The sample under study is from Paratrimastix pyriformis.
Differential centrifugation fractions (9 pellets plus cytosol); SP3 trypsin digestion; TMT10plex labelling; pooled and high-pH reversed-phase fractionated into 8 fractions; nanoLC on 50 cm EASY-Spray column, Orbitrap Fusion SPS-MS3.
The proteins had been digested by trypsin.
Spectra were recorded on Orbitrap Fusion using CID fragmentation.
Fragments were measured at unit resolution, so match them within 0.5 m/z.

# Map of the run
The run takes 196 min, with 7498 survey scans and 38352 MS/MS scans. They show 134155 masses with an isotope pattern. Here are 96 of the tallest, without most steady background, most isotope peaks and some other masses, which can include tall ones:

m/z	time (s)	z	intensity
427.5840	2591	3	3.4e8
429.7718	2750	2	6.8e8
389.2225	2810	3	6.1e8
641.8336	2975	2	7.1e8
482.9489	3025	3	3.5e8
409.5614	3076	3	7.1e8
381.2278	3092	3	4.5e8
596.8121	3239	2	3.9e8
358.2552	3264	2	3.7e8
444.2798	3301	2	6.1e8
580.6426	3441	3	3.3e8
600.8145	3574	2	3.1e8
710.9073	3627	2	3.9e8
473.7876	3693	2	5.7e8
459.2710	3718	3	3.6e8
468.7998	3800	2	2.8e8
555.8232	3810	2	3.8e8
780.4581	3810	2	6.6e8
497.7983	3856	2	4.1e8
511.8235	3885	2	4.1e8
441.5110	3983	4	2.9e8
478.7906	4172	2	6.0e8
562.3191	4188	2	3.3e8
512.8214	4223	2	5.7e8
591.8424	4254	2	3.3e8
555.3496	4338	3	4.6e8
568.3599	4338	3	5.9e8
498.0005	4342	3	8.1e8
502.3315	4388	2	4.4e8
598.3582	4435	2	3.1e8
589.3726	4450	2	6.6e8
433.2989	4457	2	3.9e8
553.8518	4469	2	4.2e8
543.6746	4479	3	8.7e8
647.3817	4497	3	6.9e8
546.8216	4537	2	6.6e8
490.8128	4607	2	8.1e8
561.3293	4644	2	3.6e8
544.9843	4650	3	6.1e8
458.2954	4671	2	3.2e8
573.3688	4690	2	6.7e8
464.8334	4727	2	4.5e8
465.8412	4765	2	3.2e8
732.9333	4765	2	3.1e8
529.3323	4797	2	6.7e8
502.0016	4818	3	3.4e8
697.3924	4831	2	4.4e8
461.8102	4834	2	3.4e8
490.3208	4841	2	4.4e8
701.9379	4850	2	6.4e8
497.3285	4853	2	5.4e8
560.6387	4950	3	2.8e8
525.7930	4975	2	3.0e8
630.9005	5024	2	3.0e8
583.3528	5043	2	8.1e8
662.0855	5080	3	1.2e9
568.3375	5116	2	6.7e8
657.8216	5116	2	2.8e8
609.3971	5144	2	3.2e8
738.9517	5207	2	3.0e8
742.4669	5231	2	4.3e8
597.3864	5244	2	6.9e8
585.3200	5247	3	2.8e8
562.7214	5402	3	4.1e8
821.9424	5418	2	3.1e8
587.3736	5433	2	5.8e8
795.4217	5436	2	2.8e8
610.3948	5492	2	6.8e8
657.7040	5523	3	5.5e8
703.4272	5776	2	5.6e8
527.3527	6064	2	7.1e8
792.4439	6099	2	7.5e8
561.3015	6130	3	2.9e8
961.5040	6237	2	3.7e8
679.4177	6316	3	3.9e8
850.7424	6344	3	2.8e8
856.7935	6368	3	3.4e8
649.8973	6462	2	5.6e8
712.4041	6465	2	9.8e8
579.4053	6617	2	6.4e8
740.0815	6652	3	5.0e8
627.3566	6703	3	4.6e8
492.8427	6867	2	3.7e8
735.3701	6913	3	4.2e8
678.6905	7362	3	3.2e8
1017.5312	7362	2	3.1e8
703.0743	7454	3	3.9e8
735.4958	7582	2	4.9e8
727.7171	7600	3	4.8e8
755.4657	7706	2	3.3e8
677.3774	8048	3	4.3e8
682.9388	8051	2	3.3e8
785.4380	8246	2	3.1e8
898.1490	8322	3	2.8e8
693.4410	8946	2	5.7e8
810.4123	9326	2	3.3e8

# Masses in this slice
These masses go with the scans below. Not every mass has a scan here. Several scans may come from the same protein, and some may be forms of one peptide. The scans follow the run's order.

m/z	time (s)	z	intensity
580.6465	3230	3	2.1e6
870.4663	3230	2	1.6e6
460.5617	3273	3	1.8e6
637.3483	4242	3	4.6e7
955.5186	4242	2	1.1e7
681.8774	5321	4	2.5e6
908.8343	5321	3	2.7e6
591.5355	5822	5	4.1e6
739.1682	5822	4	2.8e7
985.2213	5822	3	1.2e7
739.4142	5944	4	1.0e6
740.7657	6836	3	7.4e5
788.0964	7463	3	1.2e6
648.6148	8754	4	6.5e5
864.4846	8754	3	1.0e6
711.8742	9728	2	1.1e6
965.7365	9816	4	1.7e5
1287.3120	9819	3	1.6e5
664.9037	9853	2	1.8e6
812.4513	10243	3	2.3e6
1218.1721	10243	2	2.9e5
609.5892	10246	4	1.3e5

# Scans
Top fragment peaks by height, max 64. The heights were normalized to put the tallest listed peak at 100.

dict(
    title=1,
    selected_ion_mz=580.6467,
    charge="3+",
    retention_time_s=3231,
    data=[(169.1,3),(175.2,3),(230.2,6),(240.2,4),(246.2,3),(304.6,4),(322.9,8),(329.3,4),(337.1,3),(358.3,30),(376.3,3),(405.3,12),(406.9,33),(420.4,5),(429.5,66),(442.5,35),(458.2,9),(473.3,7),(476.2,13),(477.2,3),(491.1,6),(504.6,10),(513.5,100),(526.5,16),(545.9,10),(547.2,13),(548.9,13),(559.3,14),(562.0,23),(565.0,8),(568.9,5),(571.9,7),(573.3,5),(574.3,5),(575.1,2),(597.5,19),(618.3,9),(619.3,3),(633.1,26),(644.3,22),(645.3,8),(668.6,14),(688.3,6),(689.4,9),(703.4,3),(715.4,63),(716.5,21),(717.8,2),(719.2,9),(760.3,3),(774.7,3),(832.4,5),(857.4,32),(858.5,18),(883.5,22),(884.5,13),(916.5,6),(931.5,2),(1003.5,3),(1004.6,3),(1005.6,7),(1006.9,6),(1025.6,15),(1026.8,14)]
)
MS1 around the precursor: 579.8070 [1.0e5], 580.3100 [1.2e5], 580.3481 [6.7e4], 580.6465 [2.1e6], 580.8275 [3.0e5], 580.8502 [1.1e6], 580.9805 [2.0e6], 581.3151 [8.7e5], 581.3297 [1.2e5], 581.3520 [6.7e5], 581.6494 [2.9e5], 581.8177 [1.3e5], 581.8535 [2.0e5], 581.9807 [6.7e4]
Interpreted peaks: 175.2 = y(1)+ +R, 405.3 = y(3)+ +TE, 476.2 = y(4)+ +A, 547.2 = y(5)+ +A, 618.3 = y(6)+ +A, 689.4 = y(7)+ +A, 760.3 = y(8)+ +A, 857.4 = y(9)+ +P, 429.5 = y(9)++, 1025.6 = y(11)+ +PA, 513.5 = y(11)++, 548.9 = y(12)++ +A, 573.3 = b(4)+, 644.3 = b(5)+ +A, 715.4 = b(6)+ +A, 358.3 = b(6)++, 406.9 = b(7)++ +P, 883.5 = b(8)+ +A, 442.5 = b(8)++, 526.5 = b(10)++ +PA, 562.0 = b(11)++ +A, 597.5 = b(12)++ +A, 633.1 = b(13)++ +A, 668.6 = b(14)++ +A, 719.2 = b(15)++ +T, 458.2 = y(4)-H2O+, 477.2 = y(4)+ iso1, 619.3 = y(6)+ iso1, 645.3 = b(5)+ iso1, 716.5 = b(6)+ iso1, 858.5 = y(9)+ iso1, 884.5 = b(8)+ iso1
Candidate sequences:
1. [+229.1629]-TQGGAAPAPAAAAATER (prob. 0.99)
Source protein: NAD(P) transhydrogenase, mitochondrial (PAPYR_8461, B0F474)

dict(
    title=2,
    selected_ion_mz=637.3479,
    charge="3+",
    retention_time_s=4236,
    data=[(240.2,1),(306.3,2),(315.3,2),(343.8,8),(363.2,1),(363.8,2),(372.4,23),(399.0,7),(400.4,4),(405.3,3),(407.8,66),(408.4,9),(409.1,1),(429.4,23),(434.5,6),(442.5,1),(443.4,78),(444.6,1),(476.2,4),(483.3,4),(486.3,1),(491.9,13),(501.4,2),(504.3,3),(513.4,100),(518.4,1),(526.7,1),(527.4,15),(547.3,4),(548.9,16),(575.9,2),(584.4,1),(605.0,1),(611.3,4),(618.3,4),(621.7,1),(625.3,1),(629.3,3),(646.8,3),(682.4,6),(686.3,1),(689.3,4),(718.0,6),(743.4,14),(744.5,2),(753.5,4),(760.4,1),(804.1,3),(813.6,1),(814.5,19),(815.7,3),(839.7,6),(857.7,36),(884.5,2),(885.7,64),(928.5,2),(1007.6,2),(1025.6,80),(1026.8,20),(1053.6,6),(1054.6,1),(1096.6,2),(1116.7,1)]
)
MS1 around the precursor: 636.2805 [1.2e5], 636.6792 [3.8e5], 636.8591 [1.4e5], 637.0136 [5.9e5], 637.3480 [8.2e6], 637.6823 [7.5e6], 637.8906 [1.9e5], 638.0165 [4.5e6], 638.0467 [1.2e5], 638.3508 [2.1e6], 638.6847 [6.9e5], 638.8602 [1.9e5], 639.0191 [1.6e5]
Relative to scan 1, the neutral mass is about 170.10 Da heavier. The peaks in common include that scan's y(5)+, y(6)+, y(7)+, y(9)+, y(9)++, y(11)+, y(11)++ and y(12)++. Moved by the same mass, divided by the ion's charge: scan 1's b(5)+ to 814.5 (b(7)+ here), b(6)+ to 885.7 (b(8)+ here), b(6)++ to 443.4 (b(8)++ here), b(7)++ to 491.9 (b(9)++ here), b(8)+ to 1053.6 (b(10)+ here).
Interpreted peaks: 405.3 = y(3)+ +TER, 476.2 = y(4)+ +A, 547.3 = y(5)+ +A, 618.3 = y(6)+ +A, 689.3 = y(7)+ +A, 857.7 = y(9)+ +PA, 429.4 = y(9)++, 928.5 = y(10)+ +A, 1025.6 = y(11)+ +P, 513.4 = y(11)++, 548.9 = y(12)++ +A, 400.4 = b(2)+ +[+229.1629]-GL, 629.3 = b(4)+ +TQ, 814.5 = b(7)+ +GGA, 407.8 = b(7)++, 885.7 = b(8)+ +A, 443.4 = b(8)++, 491.9 = b(9)++ +P, 1053.6 = b(10)+ +A, 527.4 = b(10)++, 646.8 = b(13)++ +PAA, 682.4 = b(14)++ +A, 718.0 = b(15)++ +A, 753.5 = b(16)++ +A, 1007.6 = y(11)-H2O+, 504.3 = y(11)-H2O++, 372.4 = a(2)+ or b(6)++, 743.4 = b(6)+ or y(8)-NH3+, 1026.8 = y(11)+ iso1, 1054.6 = b(10)+ iso1
Candidate sequences:
1. [+229.1629]-GLTQGGAAPAPAAAAATER (prob. 0.99)
Source protein: NAD(P) transhydrogenase, mitochondrial (PAPYR_8461, B0F474)

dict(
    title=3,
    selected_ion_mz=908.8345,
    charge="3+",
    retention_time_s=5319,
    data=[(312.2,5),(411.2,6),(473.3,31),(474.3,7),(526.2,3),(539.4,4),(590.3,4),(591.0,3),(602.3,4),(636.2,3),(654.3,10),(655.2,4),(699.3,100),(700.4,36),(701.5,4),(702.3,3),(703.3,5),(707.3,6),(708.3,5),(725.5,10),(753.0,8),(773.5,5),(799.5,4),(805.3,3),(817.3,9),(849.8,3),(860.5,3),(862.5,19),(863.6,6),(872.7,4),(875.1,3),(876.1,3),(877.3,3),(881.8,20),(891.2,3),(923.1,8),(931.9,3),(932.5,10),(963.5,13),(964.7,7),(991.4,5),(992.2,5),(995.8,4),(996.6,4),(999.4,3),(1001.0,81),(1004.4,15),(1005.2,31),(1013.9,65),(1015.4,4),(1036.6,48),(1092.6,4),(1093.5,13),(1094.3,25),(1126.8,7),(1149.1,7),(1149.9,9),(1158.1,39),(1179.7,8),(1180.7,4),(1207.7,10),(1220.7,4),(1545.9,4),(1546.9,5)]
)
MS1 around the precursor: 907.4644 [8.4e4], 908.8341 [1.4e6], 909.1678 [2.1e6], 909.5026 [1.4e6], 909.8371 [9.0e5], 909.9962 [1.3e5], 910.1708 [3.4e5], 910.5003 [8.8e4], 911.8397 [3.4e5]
Interpreted peaks: 473.3 = y(2)+ +PK[+229.1629], 602.3 = y(3)+ +E, 699.3 = y(4)+ +P, 862.5 = y(5)+ +Y, 963.5 = y(6)+ +T, 1092.6 = y(7)+ +E, 1220.7 = y(8)+ +Q, 1545.9 = y(11)+ +PEV, 773.5 = y(11)++, 1001.0 = y(13)++ +PK[+229.1629], 1093.5 = y(15)++ +DA, 1158.1 = y(16)++ +Q, 312.2 = b(3)+ +TPL, 411.2 = b(4)+ +V, 539.4 = b(5)+ +Q, 654.3 = b(6)+ +D, 725.5 = b(7)+ +A, 1179.7 = b(9)+ +PK[+229.1629], 590.3 = b(9)++, 703.3 = b(11)++ +PE, 753.0 = b(12)++ +V, 817.3 = b(13)++ +Q, 881.8 = b(14)++ +E, 1013.9 = b(16)++ +TY, 1126.8 = b(18)++ +PE, 707.3 = b(7)-H2O+, 923.1 = b(15)-H2O++, 1004.4 = b(16)-H2O++, 474.3 = y(2)+ iso1, 655.2 = b(6)+ iso1, 700.4 = y(4)+ iso1, 863.6 = y(5)+ iso1, 964.7 = y(6)+ iso1, 1180.7 = b(9)+ iso1
Candidate sequences:
1. TPLVQDAPK[+229.1629]PEVQETYPEPK[+229.1629] (prob. 0.99)
Source protein: NAD(P) transhydrogenase, mitochondrial (PAPYR_8461, B0F474)

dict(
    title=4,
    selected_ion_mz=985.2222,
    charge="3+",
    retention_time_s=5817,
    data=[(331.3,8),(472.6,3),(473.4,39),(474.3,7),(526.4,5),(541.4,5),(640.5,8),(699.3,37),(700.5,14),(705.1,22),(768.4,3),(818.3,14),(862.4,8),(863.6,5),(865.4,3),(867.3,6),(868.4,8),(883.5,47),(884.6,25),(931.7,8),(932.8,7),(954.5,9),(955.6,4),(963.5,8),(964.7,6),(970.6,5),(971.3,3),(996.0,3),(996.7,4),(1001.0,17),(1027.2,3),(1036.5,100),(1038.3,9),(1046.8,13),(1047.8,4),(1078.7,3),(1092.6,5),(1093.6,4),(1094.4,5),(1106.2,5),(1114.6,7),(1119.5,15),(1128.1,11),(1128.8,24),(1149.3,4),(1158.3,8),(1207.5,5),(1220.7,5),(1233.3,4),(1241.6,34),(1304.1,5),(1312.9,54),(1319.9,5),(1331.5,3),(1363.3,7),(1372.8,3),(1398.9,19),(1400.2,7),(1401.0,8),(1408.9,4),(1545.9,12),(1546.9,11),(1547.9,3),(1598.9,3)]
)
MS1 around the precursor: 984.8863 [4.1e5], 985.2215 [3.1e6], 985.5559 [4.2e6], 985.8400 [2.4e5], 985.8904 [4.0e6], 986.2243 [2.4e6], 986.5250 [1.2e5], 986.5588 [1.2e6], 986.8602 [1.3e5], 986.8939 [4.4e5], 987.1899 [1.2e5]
Compared with scan 3, this peptide measures about 229.16 Da heavier. Shared peaks include scan 3's y(2)+, y(4)+, y(5)+, y(6)+, y(7)+, y(8)+, y(11)+ and y(13)++. Moved by the same mass: scan 3's b(3)+ to 541.4, b(4)+ to 640.5, b(5)+ to 768.4, b(6)+ to 883.5, b(7)+ to 954.5.
Interpreted peaks: 473.4 = y(2)+ +PK[+229.1629], 699.3 = y(4)+ +PE, 862.4 = y(5)+ +Y, 963.5 = y(6)+ +T, 1092.6 = y(7)+ +E, 1220.7 = y(8)+ +Q, 1319.9 = y(9)+ +V, 1545.9 = y(11)+ +PE, 1001.0 = y(13)++ +PK[+229.1629], 1036.5 = y(14)++ +A, 1207.5 = y(17)++ +VQD, 331.3 = b(1)+ +[+229.1629]-T, 541.4 = b(3)+ +PL, 640.5 = b(4)+ +V, 768.4 = b(5)+ +Q, 883.5 = b(6)+ +D, 954.5 = b(7)+ +A, 1408.9 = b(9)+ +PK[+229.1629], 705.1 = b(9)++, 818.3 = b(11)++ +PE, 931.7 = b(13)++ +VQ, 1046.8 = b(15)++ +ET, 1128.1 = b(16)++ +Y, 1241.6 = b(18)++ +PE, 1119.5 = b(16)-H2O++ or b(16)-NH3++, 474.3 = y(2)+ iso1, 700.5 = y(4)+ iso1, 884.6 = b(6)+ iso1, 955.6 = b(7)+ iso1, 964.7 = y(6)+ iso1, 1546.9 = y(11)+ iso1
Candidate sequences:
1. [+229.1629]-TPLVQDAPK[+229.1629]PEVQETYPEPK[+229.1629] (prob. 0.99)
Source protein: NAD(P) transhydrogenase, mitochondrial (PAPYR_8461, B0F474)

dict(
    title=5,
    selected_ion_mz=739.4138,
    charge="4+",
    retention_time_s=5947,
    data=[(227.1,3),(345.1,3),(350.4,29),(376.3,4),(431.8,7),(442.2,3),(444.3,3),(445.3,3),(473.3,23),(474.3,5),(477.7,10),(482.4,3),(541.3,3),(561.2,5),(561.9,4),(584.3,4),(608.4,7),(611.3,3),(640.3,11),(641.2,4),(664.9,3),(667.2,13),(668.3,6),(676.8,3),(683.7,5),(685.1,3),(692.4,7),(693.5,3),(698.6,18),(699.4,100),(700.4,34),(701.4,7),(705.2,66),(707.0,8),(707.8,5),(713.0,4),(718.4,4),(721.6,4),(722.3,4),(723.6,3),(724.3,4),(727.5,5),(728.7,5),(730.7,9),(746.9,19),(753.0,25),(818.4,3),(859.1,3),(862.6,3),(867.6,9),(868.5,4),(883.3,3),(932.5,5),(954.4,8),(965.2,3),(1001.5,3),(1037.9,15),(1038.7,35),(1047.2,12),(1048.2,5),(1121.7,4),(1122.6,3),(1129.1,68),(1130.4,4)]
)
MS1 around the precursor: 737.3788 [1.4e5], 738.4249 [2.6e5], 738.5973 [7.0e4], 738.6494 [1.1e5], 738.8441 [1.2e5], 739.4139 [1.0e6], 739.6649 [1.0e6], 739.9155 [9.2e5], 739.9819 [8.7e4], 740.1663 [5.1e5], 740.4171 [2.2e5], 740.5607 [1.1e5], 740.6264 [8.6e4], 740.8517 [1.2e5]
Compared with scan 4, the neutral mass is about 0.98 Da heavier. Shared peaks include scan 4's b(3)+, b(4)+, b(7)+, b(9)++, b(15)++, y(2)+, y(4)+ and y(5)+.
Interpreted peaks: 376.3 = y(1)+ +K[+229.1629], 473.3 = y(2)+ +P, 699.4 = y(4)+ +PE, 350.4 = y(4)++, 862.6 = y(5)+ +Y, 541.3 = b(3)+ +[+229.1629]-TPL, 640.3 = b(4)+ +V, 954.4 = b(7)+ +QDA, 477.7 = b(7)++, 705.2 = b(9)++ +PK[+229.1629], 867.6 = b(12)++ +PEV, 1047.2 = b(15)++ +Q[+0.9840]ET, 1129.1 = b(16)++ +Y, 1037.9 = b(15)-H2O++, 474.3 = y(2)+ iso1, 641.2 = b(4)+ iso1, 700.4 = y(4)+ iso1
Candidate sequences:
1. [+229.1629]-TPLVQDAPK[+229.1629]PEVQ[+0.9840]ETYPEPK[+229.1629] (prob. 0.95)
Source protein: NAD(P) transhydrogenase, mitochondrial (PAPYR_8461, B0F474)

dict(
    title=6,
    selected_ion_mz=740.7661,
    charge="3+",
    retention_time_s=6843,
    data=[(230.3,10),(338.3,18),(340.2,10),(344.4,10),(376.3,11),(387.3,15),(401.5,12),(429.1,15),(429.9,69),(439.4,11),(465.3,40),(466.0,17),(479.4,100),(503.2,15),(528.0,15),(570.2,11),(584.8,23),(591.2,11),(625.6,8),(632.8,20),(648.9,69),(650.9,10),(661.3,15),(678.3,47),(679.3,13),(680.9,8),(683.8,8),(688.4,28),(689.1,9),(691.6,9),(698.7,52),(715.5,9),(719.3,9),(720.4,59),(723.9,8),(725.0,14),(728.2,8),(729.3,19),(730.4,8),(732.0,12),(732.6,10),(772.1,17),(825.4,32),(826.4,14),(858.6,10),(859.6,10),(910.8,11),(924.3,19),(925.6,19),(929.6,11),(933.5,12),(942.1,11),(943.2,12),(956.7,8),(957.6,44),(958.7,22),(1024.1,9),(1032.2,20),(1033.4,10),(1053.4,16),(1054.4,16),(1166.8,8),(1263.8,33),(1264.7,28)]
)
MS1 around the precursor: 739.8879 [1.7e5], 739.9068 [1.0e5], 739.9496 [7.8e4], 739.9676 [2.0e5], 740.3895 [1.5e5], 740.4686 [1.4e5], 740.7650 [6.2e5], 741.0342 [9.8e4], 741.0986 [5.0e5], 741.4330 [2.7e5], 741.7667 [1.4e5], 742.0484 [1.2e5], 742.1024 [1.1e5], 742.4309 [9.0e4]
Interpreted peaks: 338.3 = y(2)+ +YR, 678.3 = y(5)+ +PNE, 825.4 = y(6)+ +F, 924.3 = y(7)+ +V, 1053.4 = y(8)+ +E, 1263.8 = y(10)+ +PL, 632.8 = y(10)++, 688.4 = b(2)+ +[+229.1629]-K[+229.1629]T, 401.5 = b(3)++ +I, 858.6 = b(4)+ +G, 429.9 = b(4)++, 957.6 = b(5)+ +V, 479.4 = b(5)++, 528.0 = b(6)++ +P, 584.8 = b(7)++ +L, 648.9 = b(8)++ +E, 698.7 = b(9)++ +V, 772.1 = b(10)++ +F, 942.1 = b(13)++ +PNE, 1024.1 = b(14)++ +Y, 661.3 = y(5)-NH3+, 679.3 = y(5)+ iso1, 826.4 = y(6)+ iso1, 958.7 = b(5)+ iso1, 1264.7 = y(10)+ iso1
Candidate sequences:
1. [+229.1629]-K[+229.1629]TIGVPLEVFPNEYR (prob. 0.99)
Source protein: NAD(P) transhydrogenase, mitochondrial (PAPYR_8461, B0F474)

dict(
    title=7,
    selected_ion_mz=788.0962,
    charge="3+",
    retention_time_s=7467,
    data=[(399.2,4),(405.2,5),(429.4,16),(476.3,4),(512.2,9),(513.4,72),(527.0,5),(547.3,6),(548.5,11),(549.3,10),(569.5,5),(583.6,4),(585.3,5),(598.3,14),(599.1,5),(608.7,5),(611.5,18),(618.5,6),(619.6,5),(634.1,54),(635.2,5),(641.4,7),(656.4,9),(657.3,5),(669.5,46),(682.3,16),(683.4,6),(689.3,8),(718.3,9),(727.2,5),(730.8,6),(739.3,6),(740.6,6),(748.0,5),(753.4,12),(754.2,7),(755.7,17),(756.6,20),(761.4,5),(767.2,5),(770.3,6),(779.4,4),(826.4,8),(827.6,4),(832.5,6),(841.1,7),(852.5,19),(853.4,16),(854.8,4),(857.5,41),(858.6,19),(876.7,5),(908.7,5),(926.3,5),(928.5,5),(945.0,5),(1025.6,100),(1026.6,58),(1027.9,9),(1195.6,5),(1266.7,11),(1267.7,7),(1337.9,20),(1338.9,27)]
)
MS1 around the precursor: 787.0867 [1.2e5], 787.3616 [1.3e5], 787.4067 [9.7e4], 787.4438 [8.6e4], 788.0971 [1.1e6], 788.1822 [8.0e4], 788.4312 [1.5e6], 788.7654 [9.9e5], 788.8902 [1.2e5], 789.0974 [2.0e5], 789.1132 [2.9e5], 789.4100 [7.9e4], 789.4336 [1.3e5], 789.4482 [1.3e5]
Relative to scan 2, the neutral mass is about 452.24 Da heavier. Shared peaks include scan 2's y(6)+, y(7)+, y(9)+, y(9)++, y(10)+, y(11)+, y(11)++ and y(12)++. Shifted by that mass, divided by the ion's charge: scan 2's b(2)+ to 852.5 (b(9)+ here), b(7)+ to 1266.7 (b(14)+ here), b(7)++ to 634.1 (b(14)++ here), b(8)+ to 1337.9 (b(15)+ here), b(8)++ to 669.5 (b(15)++ here).
Interpreted peaks: 405.2 = y(3)+ +TER, 476.3 = y(4)+ +A, 547.3 = y(5)+ +A, 618.5 = y(6)+ +A, 689.3 = y(7)+ +A, 857.5 = y(9)+ +PA, 429.4 = y(9)++, 928.5 = y(10)+ +A, 1025.6 = y(11)+ +P, 513.4 = y(11)++, 549.3 = y(12)++ +A, 641.4 = y(15)++ +GGA, 755.7 = y(17)++ +TQ, 841.1 = y(19)++ +GL, 876.7 = y(20)++ +A, 926.3 = y(21)++ +V, 399.2 = b(4)+, 512.2 = b(5)+ +I, 611.5 = b(6)+ +V, 682.3 = b(7)+ +A, 739.3 = b(8)+ +G, 852.5 = b(9)+ +L, 1195.6 = b(13)+, 598.3 = b(13)++, 1266.7 = b(14)+ +A, 634.1 = b(14)++, 1337.9 = b(15)+ +A, 669.5 = b(15)++, 718.3 = b(16)++ +P, 753.4 = b(17)++ +A, 908.7 = b(21)++, 683.4 = b(7)+ iso1, 858.6 = y(9)+ iso1, 1026.6 = y(11)+ iso1, 1267.7 = b(14)+ iso1
Candidate sequences:
1. VALDIVAGLTQGGAAPAPAAAAATER (prob. 0.99)
Source protein: NAD(P) transhydrogenase, mitochondrial (PAPYR_8461, B0F474)

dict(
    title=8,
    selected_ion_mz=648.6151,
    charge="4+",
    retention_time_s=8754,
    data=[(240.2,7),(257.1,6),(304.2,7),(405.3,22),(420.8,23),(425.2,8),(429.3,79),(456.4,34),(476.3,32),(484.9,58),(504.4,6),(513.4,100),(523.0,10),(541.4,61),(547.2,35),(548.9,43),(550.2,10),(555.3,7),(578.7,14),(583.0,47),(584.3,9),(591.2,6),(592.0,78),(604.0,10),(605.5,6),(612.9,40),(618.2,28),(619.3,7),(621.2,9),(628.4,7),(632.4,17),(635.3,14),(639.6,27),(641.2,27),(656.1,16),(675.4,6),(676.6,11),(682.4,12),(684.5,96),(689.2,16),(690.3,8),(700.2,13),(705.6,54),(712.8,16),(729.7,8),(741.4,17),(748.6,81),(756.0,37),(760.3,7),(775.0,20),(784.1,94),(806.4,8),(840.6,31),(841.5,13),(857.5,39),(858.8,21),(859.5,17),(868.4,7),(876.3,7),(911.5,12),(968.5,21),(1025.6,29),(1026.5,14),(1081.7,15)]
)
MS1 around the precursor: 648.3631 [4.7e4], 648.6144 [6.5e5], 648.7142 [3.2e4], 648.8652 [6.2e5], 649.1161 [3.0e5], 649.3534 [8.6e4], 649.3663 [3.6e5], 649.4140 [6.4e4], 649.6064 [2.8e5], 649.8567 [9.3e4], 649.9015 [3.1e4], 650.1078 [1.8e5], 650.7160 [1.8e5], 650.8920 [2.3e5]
Compared with scan 7, the neutral mass is about 229.16 Da heavier. Shared peaks include scan 7's y(7)+, y(9)+, y(9)++, y(11)+, y(12)++, y(15)++, y(17)++ and y(20)++. Moved by the same mass: scan 7's b(4)+ to 628.4, b(5)+ to 741.4, b(6)+ to 840.6, b(8)+ to 968.5, b(9)+ to 1081.7.
Interpreted peaks: 304.2 = y(2)+ +ER, 405.3 = y(3)+ +T, 476.3 = y(4)+ +A, 547.2 = y(5)+ +A, 618.2 = y(6)+ +A, 689.2 = y(7)+ +A, 760.3 = y(8)+ +A, 857.5 = y(9)+ +P, 429.3 = y(9)++, 1025.6 = y(11)+ +PA, 548.9 = y(12)++ +A, 584.3 = y(13)++ +A, 612.9 = y(14)++ +G, 641.2 = y(15)++ +G, 705.6 = y(16)++ +Q, 756.0 = y(17)++ +T, 876.3 = y(20)++ +AGL, 513.4 = b(3)+ +[+229.1629]-VAL, 628.4 = b(4)+ +D, 741.4 = b(5)+ +I, 840.6 = b(6)+ +V, 968.5 = b(8)+ +AG, 1081.7 = b(9)+ +L, 748.6 = b(14)++, 784.1 = b(15)++ +A, 604.0 = y(14)-H2O++, 632.4 = y(15)-H2O++, 775.0 = b(15)-H2O++, 911.5 = b(7)+ or y(10)-NH3+, 619.3 = y(6)+ iso1, 690.3 = y(7)+ iso1, 841.5 = b(6)+ iso1, 1026.5 = y(11)+ iso1
Candidate sequences:
1. [+229.1629]-VALDIVAGLTQGGAAPAPAAAAATER (prob. 0.99)
Source protein: NAD(P) transhydrogenase, mitochondrial (PAPYR_8461, B0F474)

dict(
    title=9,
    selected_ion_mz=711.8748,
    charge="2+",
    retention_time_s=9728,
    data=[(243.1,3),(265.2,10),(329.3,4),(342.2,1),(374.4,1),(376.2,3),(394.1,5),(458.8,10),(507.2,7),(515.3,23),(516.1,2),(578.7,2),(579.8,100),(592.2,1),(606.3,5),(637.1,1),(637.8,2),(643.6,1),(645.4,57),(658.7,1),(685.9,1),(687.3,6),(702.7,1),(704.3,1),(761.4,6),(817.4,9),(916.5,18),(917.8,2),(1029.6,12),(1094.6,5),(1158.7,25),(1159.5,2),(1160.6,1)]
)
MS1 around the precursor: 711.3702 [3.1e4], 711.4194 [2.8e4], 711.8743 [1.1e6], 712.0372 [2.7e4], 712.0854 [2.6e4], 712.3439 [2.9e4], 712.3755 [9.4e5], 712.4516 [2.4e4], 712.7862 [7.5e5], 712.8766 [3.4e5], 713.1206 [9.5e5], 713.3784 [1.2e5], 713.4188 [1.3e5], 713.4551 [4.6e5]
Interpreted peaks: 265.2 = y(2)+ +MD, 394.1 = y(3)+ +E, 507.2 = y(4)+ +L, 606.3 = y(5)+ +V, 1094.6 = y(9)+, 329.3 = b(1)+ +[+229.1629]-V, 817.4 = b(5)+, 916.5 = b(6)+ +V, 1029.6 = b(7)+ +L, 1158.7 = b(8)+ +E, 376.2 = y(3)-H2O+
Candidate sequences:
1. [+229.1629]-VPYDIVLEMD (prob. 0.99)
Source protein: NAD(P) transhydrogenase, mitochondrial (PAPYR_8461, B0F474)

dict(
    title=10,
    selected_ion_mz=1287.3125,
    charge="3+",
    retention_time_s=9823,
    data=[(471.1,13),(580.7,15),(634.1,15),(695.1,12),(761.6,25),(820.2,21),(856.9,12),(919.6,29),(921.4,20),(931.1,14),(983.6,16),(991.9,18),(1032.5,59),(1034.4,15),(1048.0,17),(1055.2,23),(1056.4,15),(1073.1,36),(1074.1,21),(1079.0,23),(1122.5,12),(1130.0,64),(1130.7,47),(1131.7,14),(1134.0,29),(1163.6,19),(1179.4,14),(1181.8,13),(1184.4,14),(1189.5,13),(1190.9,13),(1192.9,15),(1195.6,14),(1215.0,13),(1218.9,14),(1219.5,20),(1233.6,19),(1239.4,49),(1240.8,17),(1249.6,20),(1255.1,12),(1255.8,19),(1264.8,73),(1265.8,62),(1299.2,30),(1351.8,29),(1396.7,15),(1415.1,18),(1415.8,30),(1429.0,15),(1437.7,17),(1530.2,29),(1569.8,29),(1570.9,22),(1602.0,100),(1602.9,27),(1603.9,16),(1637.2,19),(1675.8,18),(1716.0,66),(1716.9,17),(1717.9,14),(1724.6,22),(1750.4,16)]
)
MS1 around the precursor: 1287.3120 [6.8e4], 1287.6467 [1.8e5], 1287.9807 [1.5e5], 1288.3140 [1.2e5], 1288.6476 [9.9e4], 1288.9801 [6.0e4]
Interpreted peaks: 983.6 = y(8)+, 1264.8 = y(11)+ +PIA, 1351.8 = y(12)+ +S, 1073.1 = y(20)++, 1130.0 = y(21)++ +N, 1415.1 = y(27)++, 919.6 = b(6)+, 1032.5 = b(7)+ +I, 1602.0 = b(13)+, 1716.0 = b(14)+ +N, 1255.1 = b(22)++, 1569.8 = b(28)++, 1724.6 = b(31)++ +PVI, 1265.8 = y(11)+ iso1, 1602.9 = b(13)+ iso1, 1716.9 = b(14)+ iso1
Candidate sequences:
1. [+229.1629]-TDC[+57.0215]TLVIGANDIVNPDALDNPASPIANM[+15.9949]PVIHAW (prob. 0.90)
Source protein: NAD(P) transhydrogenase, mitochondrial (PAPYR_8461, B0F474)

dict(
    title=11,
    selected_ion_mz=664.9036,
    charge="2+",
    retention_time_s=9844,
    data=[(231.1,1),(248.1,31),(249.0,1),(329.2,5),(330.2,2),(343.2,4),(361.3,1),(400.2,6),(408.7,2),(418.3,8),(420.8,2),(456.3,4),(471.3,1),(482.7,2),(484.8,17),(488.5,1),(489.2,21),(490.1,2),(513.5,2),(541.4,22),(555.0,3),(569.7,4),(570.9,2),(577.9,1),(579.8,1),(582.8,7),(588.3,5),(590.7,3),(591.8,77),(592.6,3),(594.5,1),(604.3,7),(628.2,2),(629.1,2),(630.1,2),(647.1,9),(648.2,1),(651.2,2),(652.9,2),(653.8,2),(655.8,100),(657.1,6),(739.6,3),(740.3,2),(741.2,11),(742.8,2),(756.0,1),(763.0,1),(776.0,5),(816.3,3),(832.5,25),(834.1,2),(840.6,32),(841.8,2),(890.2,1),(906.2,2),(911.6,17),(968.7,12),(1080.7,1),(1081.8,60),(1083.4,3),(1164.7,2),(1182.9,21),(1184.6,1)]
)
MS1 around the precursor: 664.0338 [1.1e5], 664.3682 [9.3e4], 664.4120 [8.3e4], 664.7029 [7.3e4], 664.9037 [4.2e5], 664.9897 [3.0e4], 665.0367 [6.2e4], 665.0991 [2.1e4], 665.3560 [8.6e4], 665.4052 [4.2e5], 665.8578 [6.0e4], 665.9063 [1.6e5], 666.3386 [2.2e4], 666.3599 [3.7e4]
Compared with scan 8, the neutral mass is about 1262.64 Da lighter. The peaks in common include scan 8's b(3)+, b(5)+, b(6)+, b(8)+ and b(9)+.
Interpreted peaks: 248.1 = y(2)+ +TQ, 418.3 = y(4)+ +GL, 489.2 = y(5)+ +A, 588.3 = y(6)+ +V, 816.3 = y(8)+ +DI, 329.2 = b(1)+ +[+229.1629]-V, 513.5 = b(3)+ +AL, 741.2 = b(5)+ +DI, 840.6 = b(6)+ +V, 911.6 = b(7)+ +A, 968.7 = b(8)+ +G, 1081.8 = b(9)+ +L, 1182.9 = b(10)+ +T, 343.2 = y(3)-H2O+, 1164.7 = b(10)-H2O+, 655.8 = precursor-H2O++, 490.1 = y(5)+ iso1, 841.8 = b(6)+ iso1
Candidate sequences:
1. [+229.1629]-VALDIVAGLTQ (prob. 0.99)
Source protein: NAD(P) transhydrogenase, mitochondrial (PAPYR_8461, B0F474)

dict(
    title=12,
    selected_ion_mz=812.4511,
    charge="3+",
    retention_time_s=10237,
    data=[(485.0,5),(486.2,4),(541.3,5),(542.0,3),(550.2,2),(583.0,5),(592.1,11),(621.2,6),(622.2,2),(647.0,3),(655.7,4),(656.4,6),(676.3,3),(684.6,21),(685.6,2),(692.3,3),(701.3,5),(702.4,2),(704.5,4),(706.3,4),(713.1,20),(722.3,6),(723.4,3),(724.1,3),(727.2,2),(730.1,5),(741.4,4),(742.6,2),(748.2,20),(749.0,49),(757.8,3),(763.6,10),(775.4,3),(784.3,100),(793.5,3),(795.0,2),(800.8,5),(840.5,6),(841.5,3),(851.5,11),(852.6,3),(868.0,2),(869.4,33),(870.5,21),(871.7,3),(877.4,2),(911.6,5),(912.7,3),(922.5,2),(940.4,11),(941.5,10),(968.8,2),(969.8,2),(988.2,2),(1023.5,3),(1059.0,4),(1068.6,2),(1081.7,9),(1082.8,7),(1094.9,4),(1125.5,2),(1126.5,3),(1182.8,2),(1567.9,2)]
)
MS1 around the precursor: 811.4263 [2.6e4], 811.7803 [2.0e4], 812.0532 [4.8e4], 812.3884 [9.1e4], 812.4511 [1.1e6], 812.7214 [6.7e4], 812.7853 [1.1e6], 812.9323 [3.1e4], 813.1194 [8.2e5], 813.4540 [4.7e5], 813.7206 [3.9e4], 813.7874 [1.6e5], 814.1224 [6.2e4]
Relative to scan 8, the neutral mass is about 156.10 Da lighter. Shared peaks include that scan's b(5)+, b(6)+, b(9)+, b(14)++ and b(15)++. Shifted by that mass: that scan's y(9)+ to 701.3 (y(8)+ here), y(11)+ to 869.4 (y(10)+ here).
Interpreted peaks: 701.3 = y(8)+, 869.4 = y(10)+ +PA, 940.4 = y(11)+ +A, 1068.6 = y(13)+ +GA, 1125.5 = y(14)+ +G, 741.4 = b(5)+, 840.5 = b(6)+ +V, 911.6 = b(7)+ +A, 1081.7 = b(9)+ +GL, 1182.8 = b(10)+ +T, 592.1 = b(10)++, 684.6 = b(12)++ +QG, 713.1 = b(13)++ +G, 748.2 = b(14)++ +A, 784.3 = b(15)++ +A, 868.0 = b(17)++ +PA, 851.5 = y(10)-H2O+, 922.5 = y(11)-H2O+, 702.4 = y(8)+ iso1, 742.6 = b(5)+ iso1, 841.5 = b(6)+ iso1, 852.6 = y(10)-H2O+ iso1, 870.5 = y(10)+ iso1, 912.7 = b(7)+ iso1, 1082.8 = b(9)+ iso1
Candidate sequences:
1. [+229.1629]-VALDIVAGLTQGGAAPAPAAAAATE (prob. 0.90)
Source protein: NAD(P) transhydrogenase, mitochondrial (PAPYR_8461, B0F474)

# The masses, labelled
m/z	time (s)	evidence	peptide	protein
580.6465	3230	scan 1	[+229.1629]-TQGGAAPAPAAAAATER	NAD(P) transhydrogenase, mitochondrial (B0F474)
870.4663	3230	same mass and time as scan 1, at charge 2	[+229.1629]-TQGGAAPAPAAAAATER	NAD(P) transhydrogenase, mitochondrial (B0F474)
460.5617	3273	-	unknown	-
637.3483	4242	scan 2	[+229.1629]-GLTQGGAAPAPAAAAATER	NAD(P) transhydrogenase, mitochondrial (B0F474)
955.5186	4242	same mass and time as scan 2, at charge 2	[+229.1629]-GLTQGGAAPAPAAAAATER	NAD(P) transhydrogenase, mitochondrial (B0F474)
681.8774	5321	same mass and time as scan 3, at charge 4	TPLVQDAPK[+229.1629]PEVQETYPEPK[+229.1629]	NAD(P) transhydrogenase, mitochondrial (B0F474)
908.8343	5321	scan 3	TPLVQDAPK[+229.1629]PEVQETYPEPK[+229.1629]	NAD(P) transhydrogenase, mitochondrial (B0F474)
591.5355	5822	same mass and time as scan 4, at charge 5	[+229.1629]-TPLVQDAPK[+229.1629]PEVQETYPEPK[+229.1629]	NAD(P) transhydrogenase, mitochondrial (B0F474)
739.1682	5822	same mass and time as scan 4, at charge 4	[+229.1629]-TPLVQDAPK[+229.1629]PEVQETYPEPK[+229.1629]	NAD(P) transhydrogenase, mitochondrial (B0F474)
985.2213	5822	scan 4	[+229.1629]-TPLVQDAPK[+229.1629]PEVQETYPEPK[+229.1629]	NAD(P) transhydrogenase, mitochondrial (B0F474)
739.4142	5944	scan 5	[+229.1629]-TPLVQDAPK[+229.1629]PEVQ[+0.9840]ETYPEPK[+229.1629]	NAD(P) transhydrogenase, mitochondrial (B0F474)
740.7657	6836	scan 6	[+229.1629]-K[+229.1629]TIGVPLEVFPNEYR	NAD(P) transhydrogenase, mitochondrial (B0F474)
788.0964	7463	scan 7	VALDIVAGLTQGGAAPAPAAAAATER	NAD(P) transhydrogenase, mitochondrial (B0F474)
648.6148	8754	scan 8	[+229.1629]-VALDIVAGLTQGGAAPAPAAAAATER	NAD(P) transhydrogenase, mitochondrial (B0F474)
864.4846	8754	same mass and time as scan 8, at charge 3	[+229.1629]-VALDIVAGLTQGGAAPAPAAAAATER	NAD(P) transhydrogenase, mitochondrial (B0F474)
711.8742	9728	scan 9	[+229.1629]-VPYDIVLEMD	NAD(P) transhydrogenase, mitochondrial (B0F474)
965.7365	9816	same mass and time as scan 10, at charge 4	[+229.1629]-TDC[+57.0215]TLVIGANDIVNPDALDNPASPIANM[+15.9949]PVIHAW	NAD(P) transhydrogenase, mitochondrial (B0F474)
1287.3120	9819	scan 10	[+229.1629]-TDC[+57.0215]TLVIGANDIVNPDALDNPASPIANM[+15.9949]PVIHAW	NAD(P) transhydrogenase, mitochondrial (B0F474)
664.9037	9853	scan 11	[+229.1629]-VALDIVAGLTQ	NAD(P) transhydrogenase, mitochondrial (B0F474)
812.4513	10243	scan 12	[+229.1629]-VALDIVAGLTQGGAAPAPAAAAATE	NAD(P) transhydrogenase, mitochondrial (B0F474)
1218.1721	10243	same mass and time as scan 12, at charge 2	[+229.1629]-VALDIVAGLTQGGAAPAPAAAAATE	NAD(P) transhydrogenase, mitochondrial (B0F474)
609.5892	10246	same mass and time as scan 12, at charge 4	[+229.1629]-VALDIVAGLTQGGAAPAPAAAAATE	NAD(P) transhydrogenase, mitochondrial (B0F474)

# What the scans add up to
- Scans 1, 2, 3, 4, 5, 6, 7, 8, 9, 10, 11 and 12: 9 peptides of NAD(P) transhydrogenase, mitochondrial (PAPYR_8461, B0F474). These scans cover residues 399-408, 417-450 and 489-549 of its 1151 residues.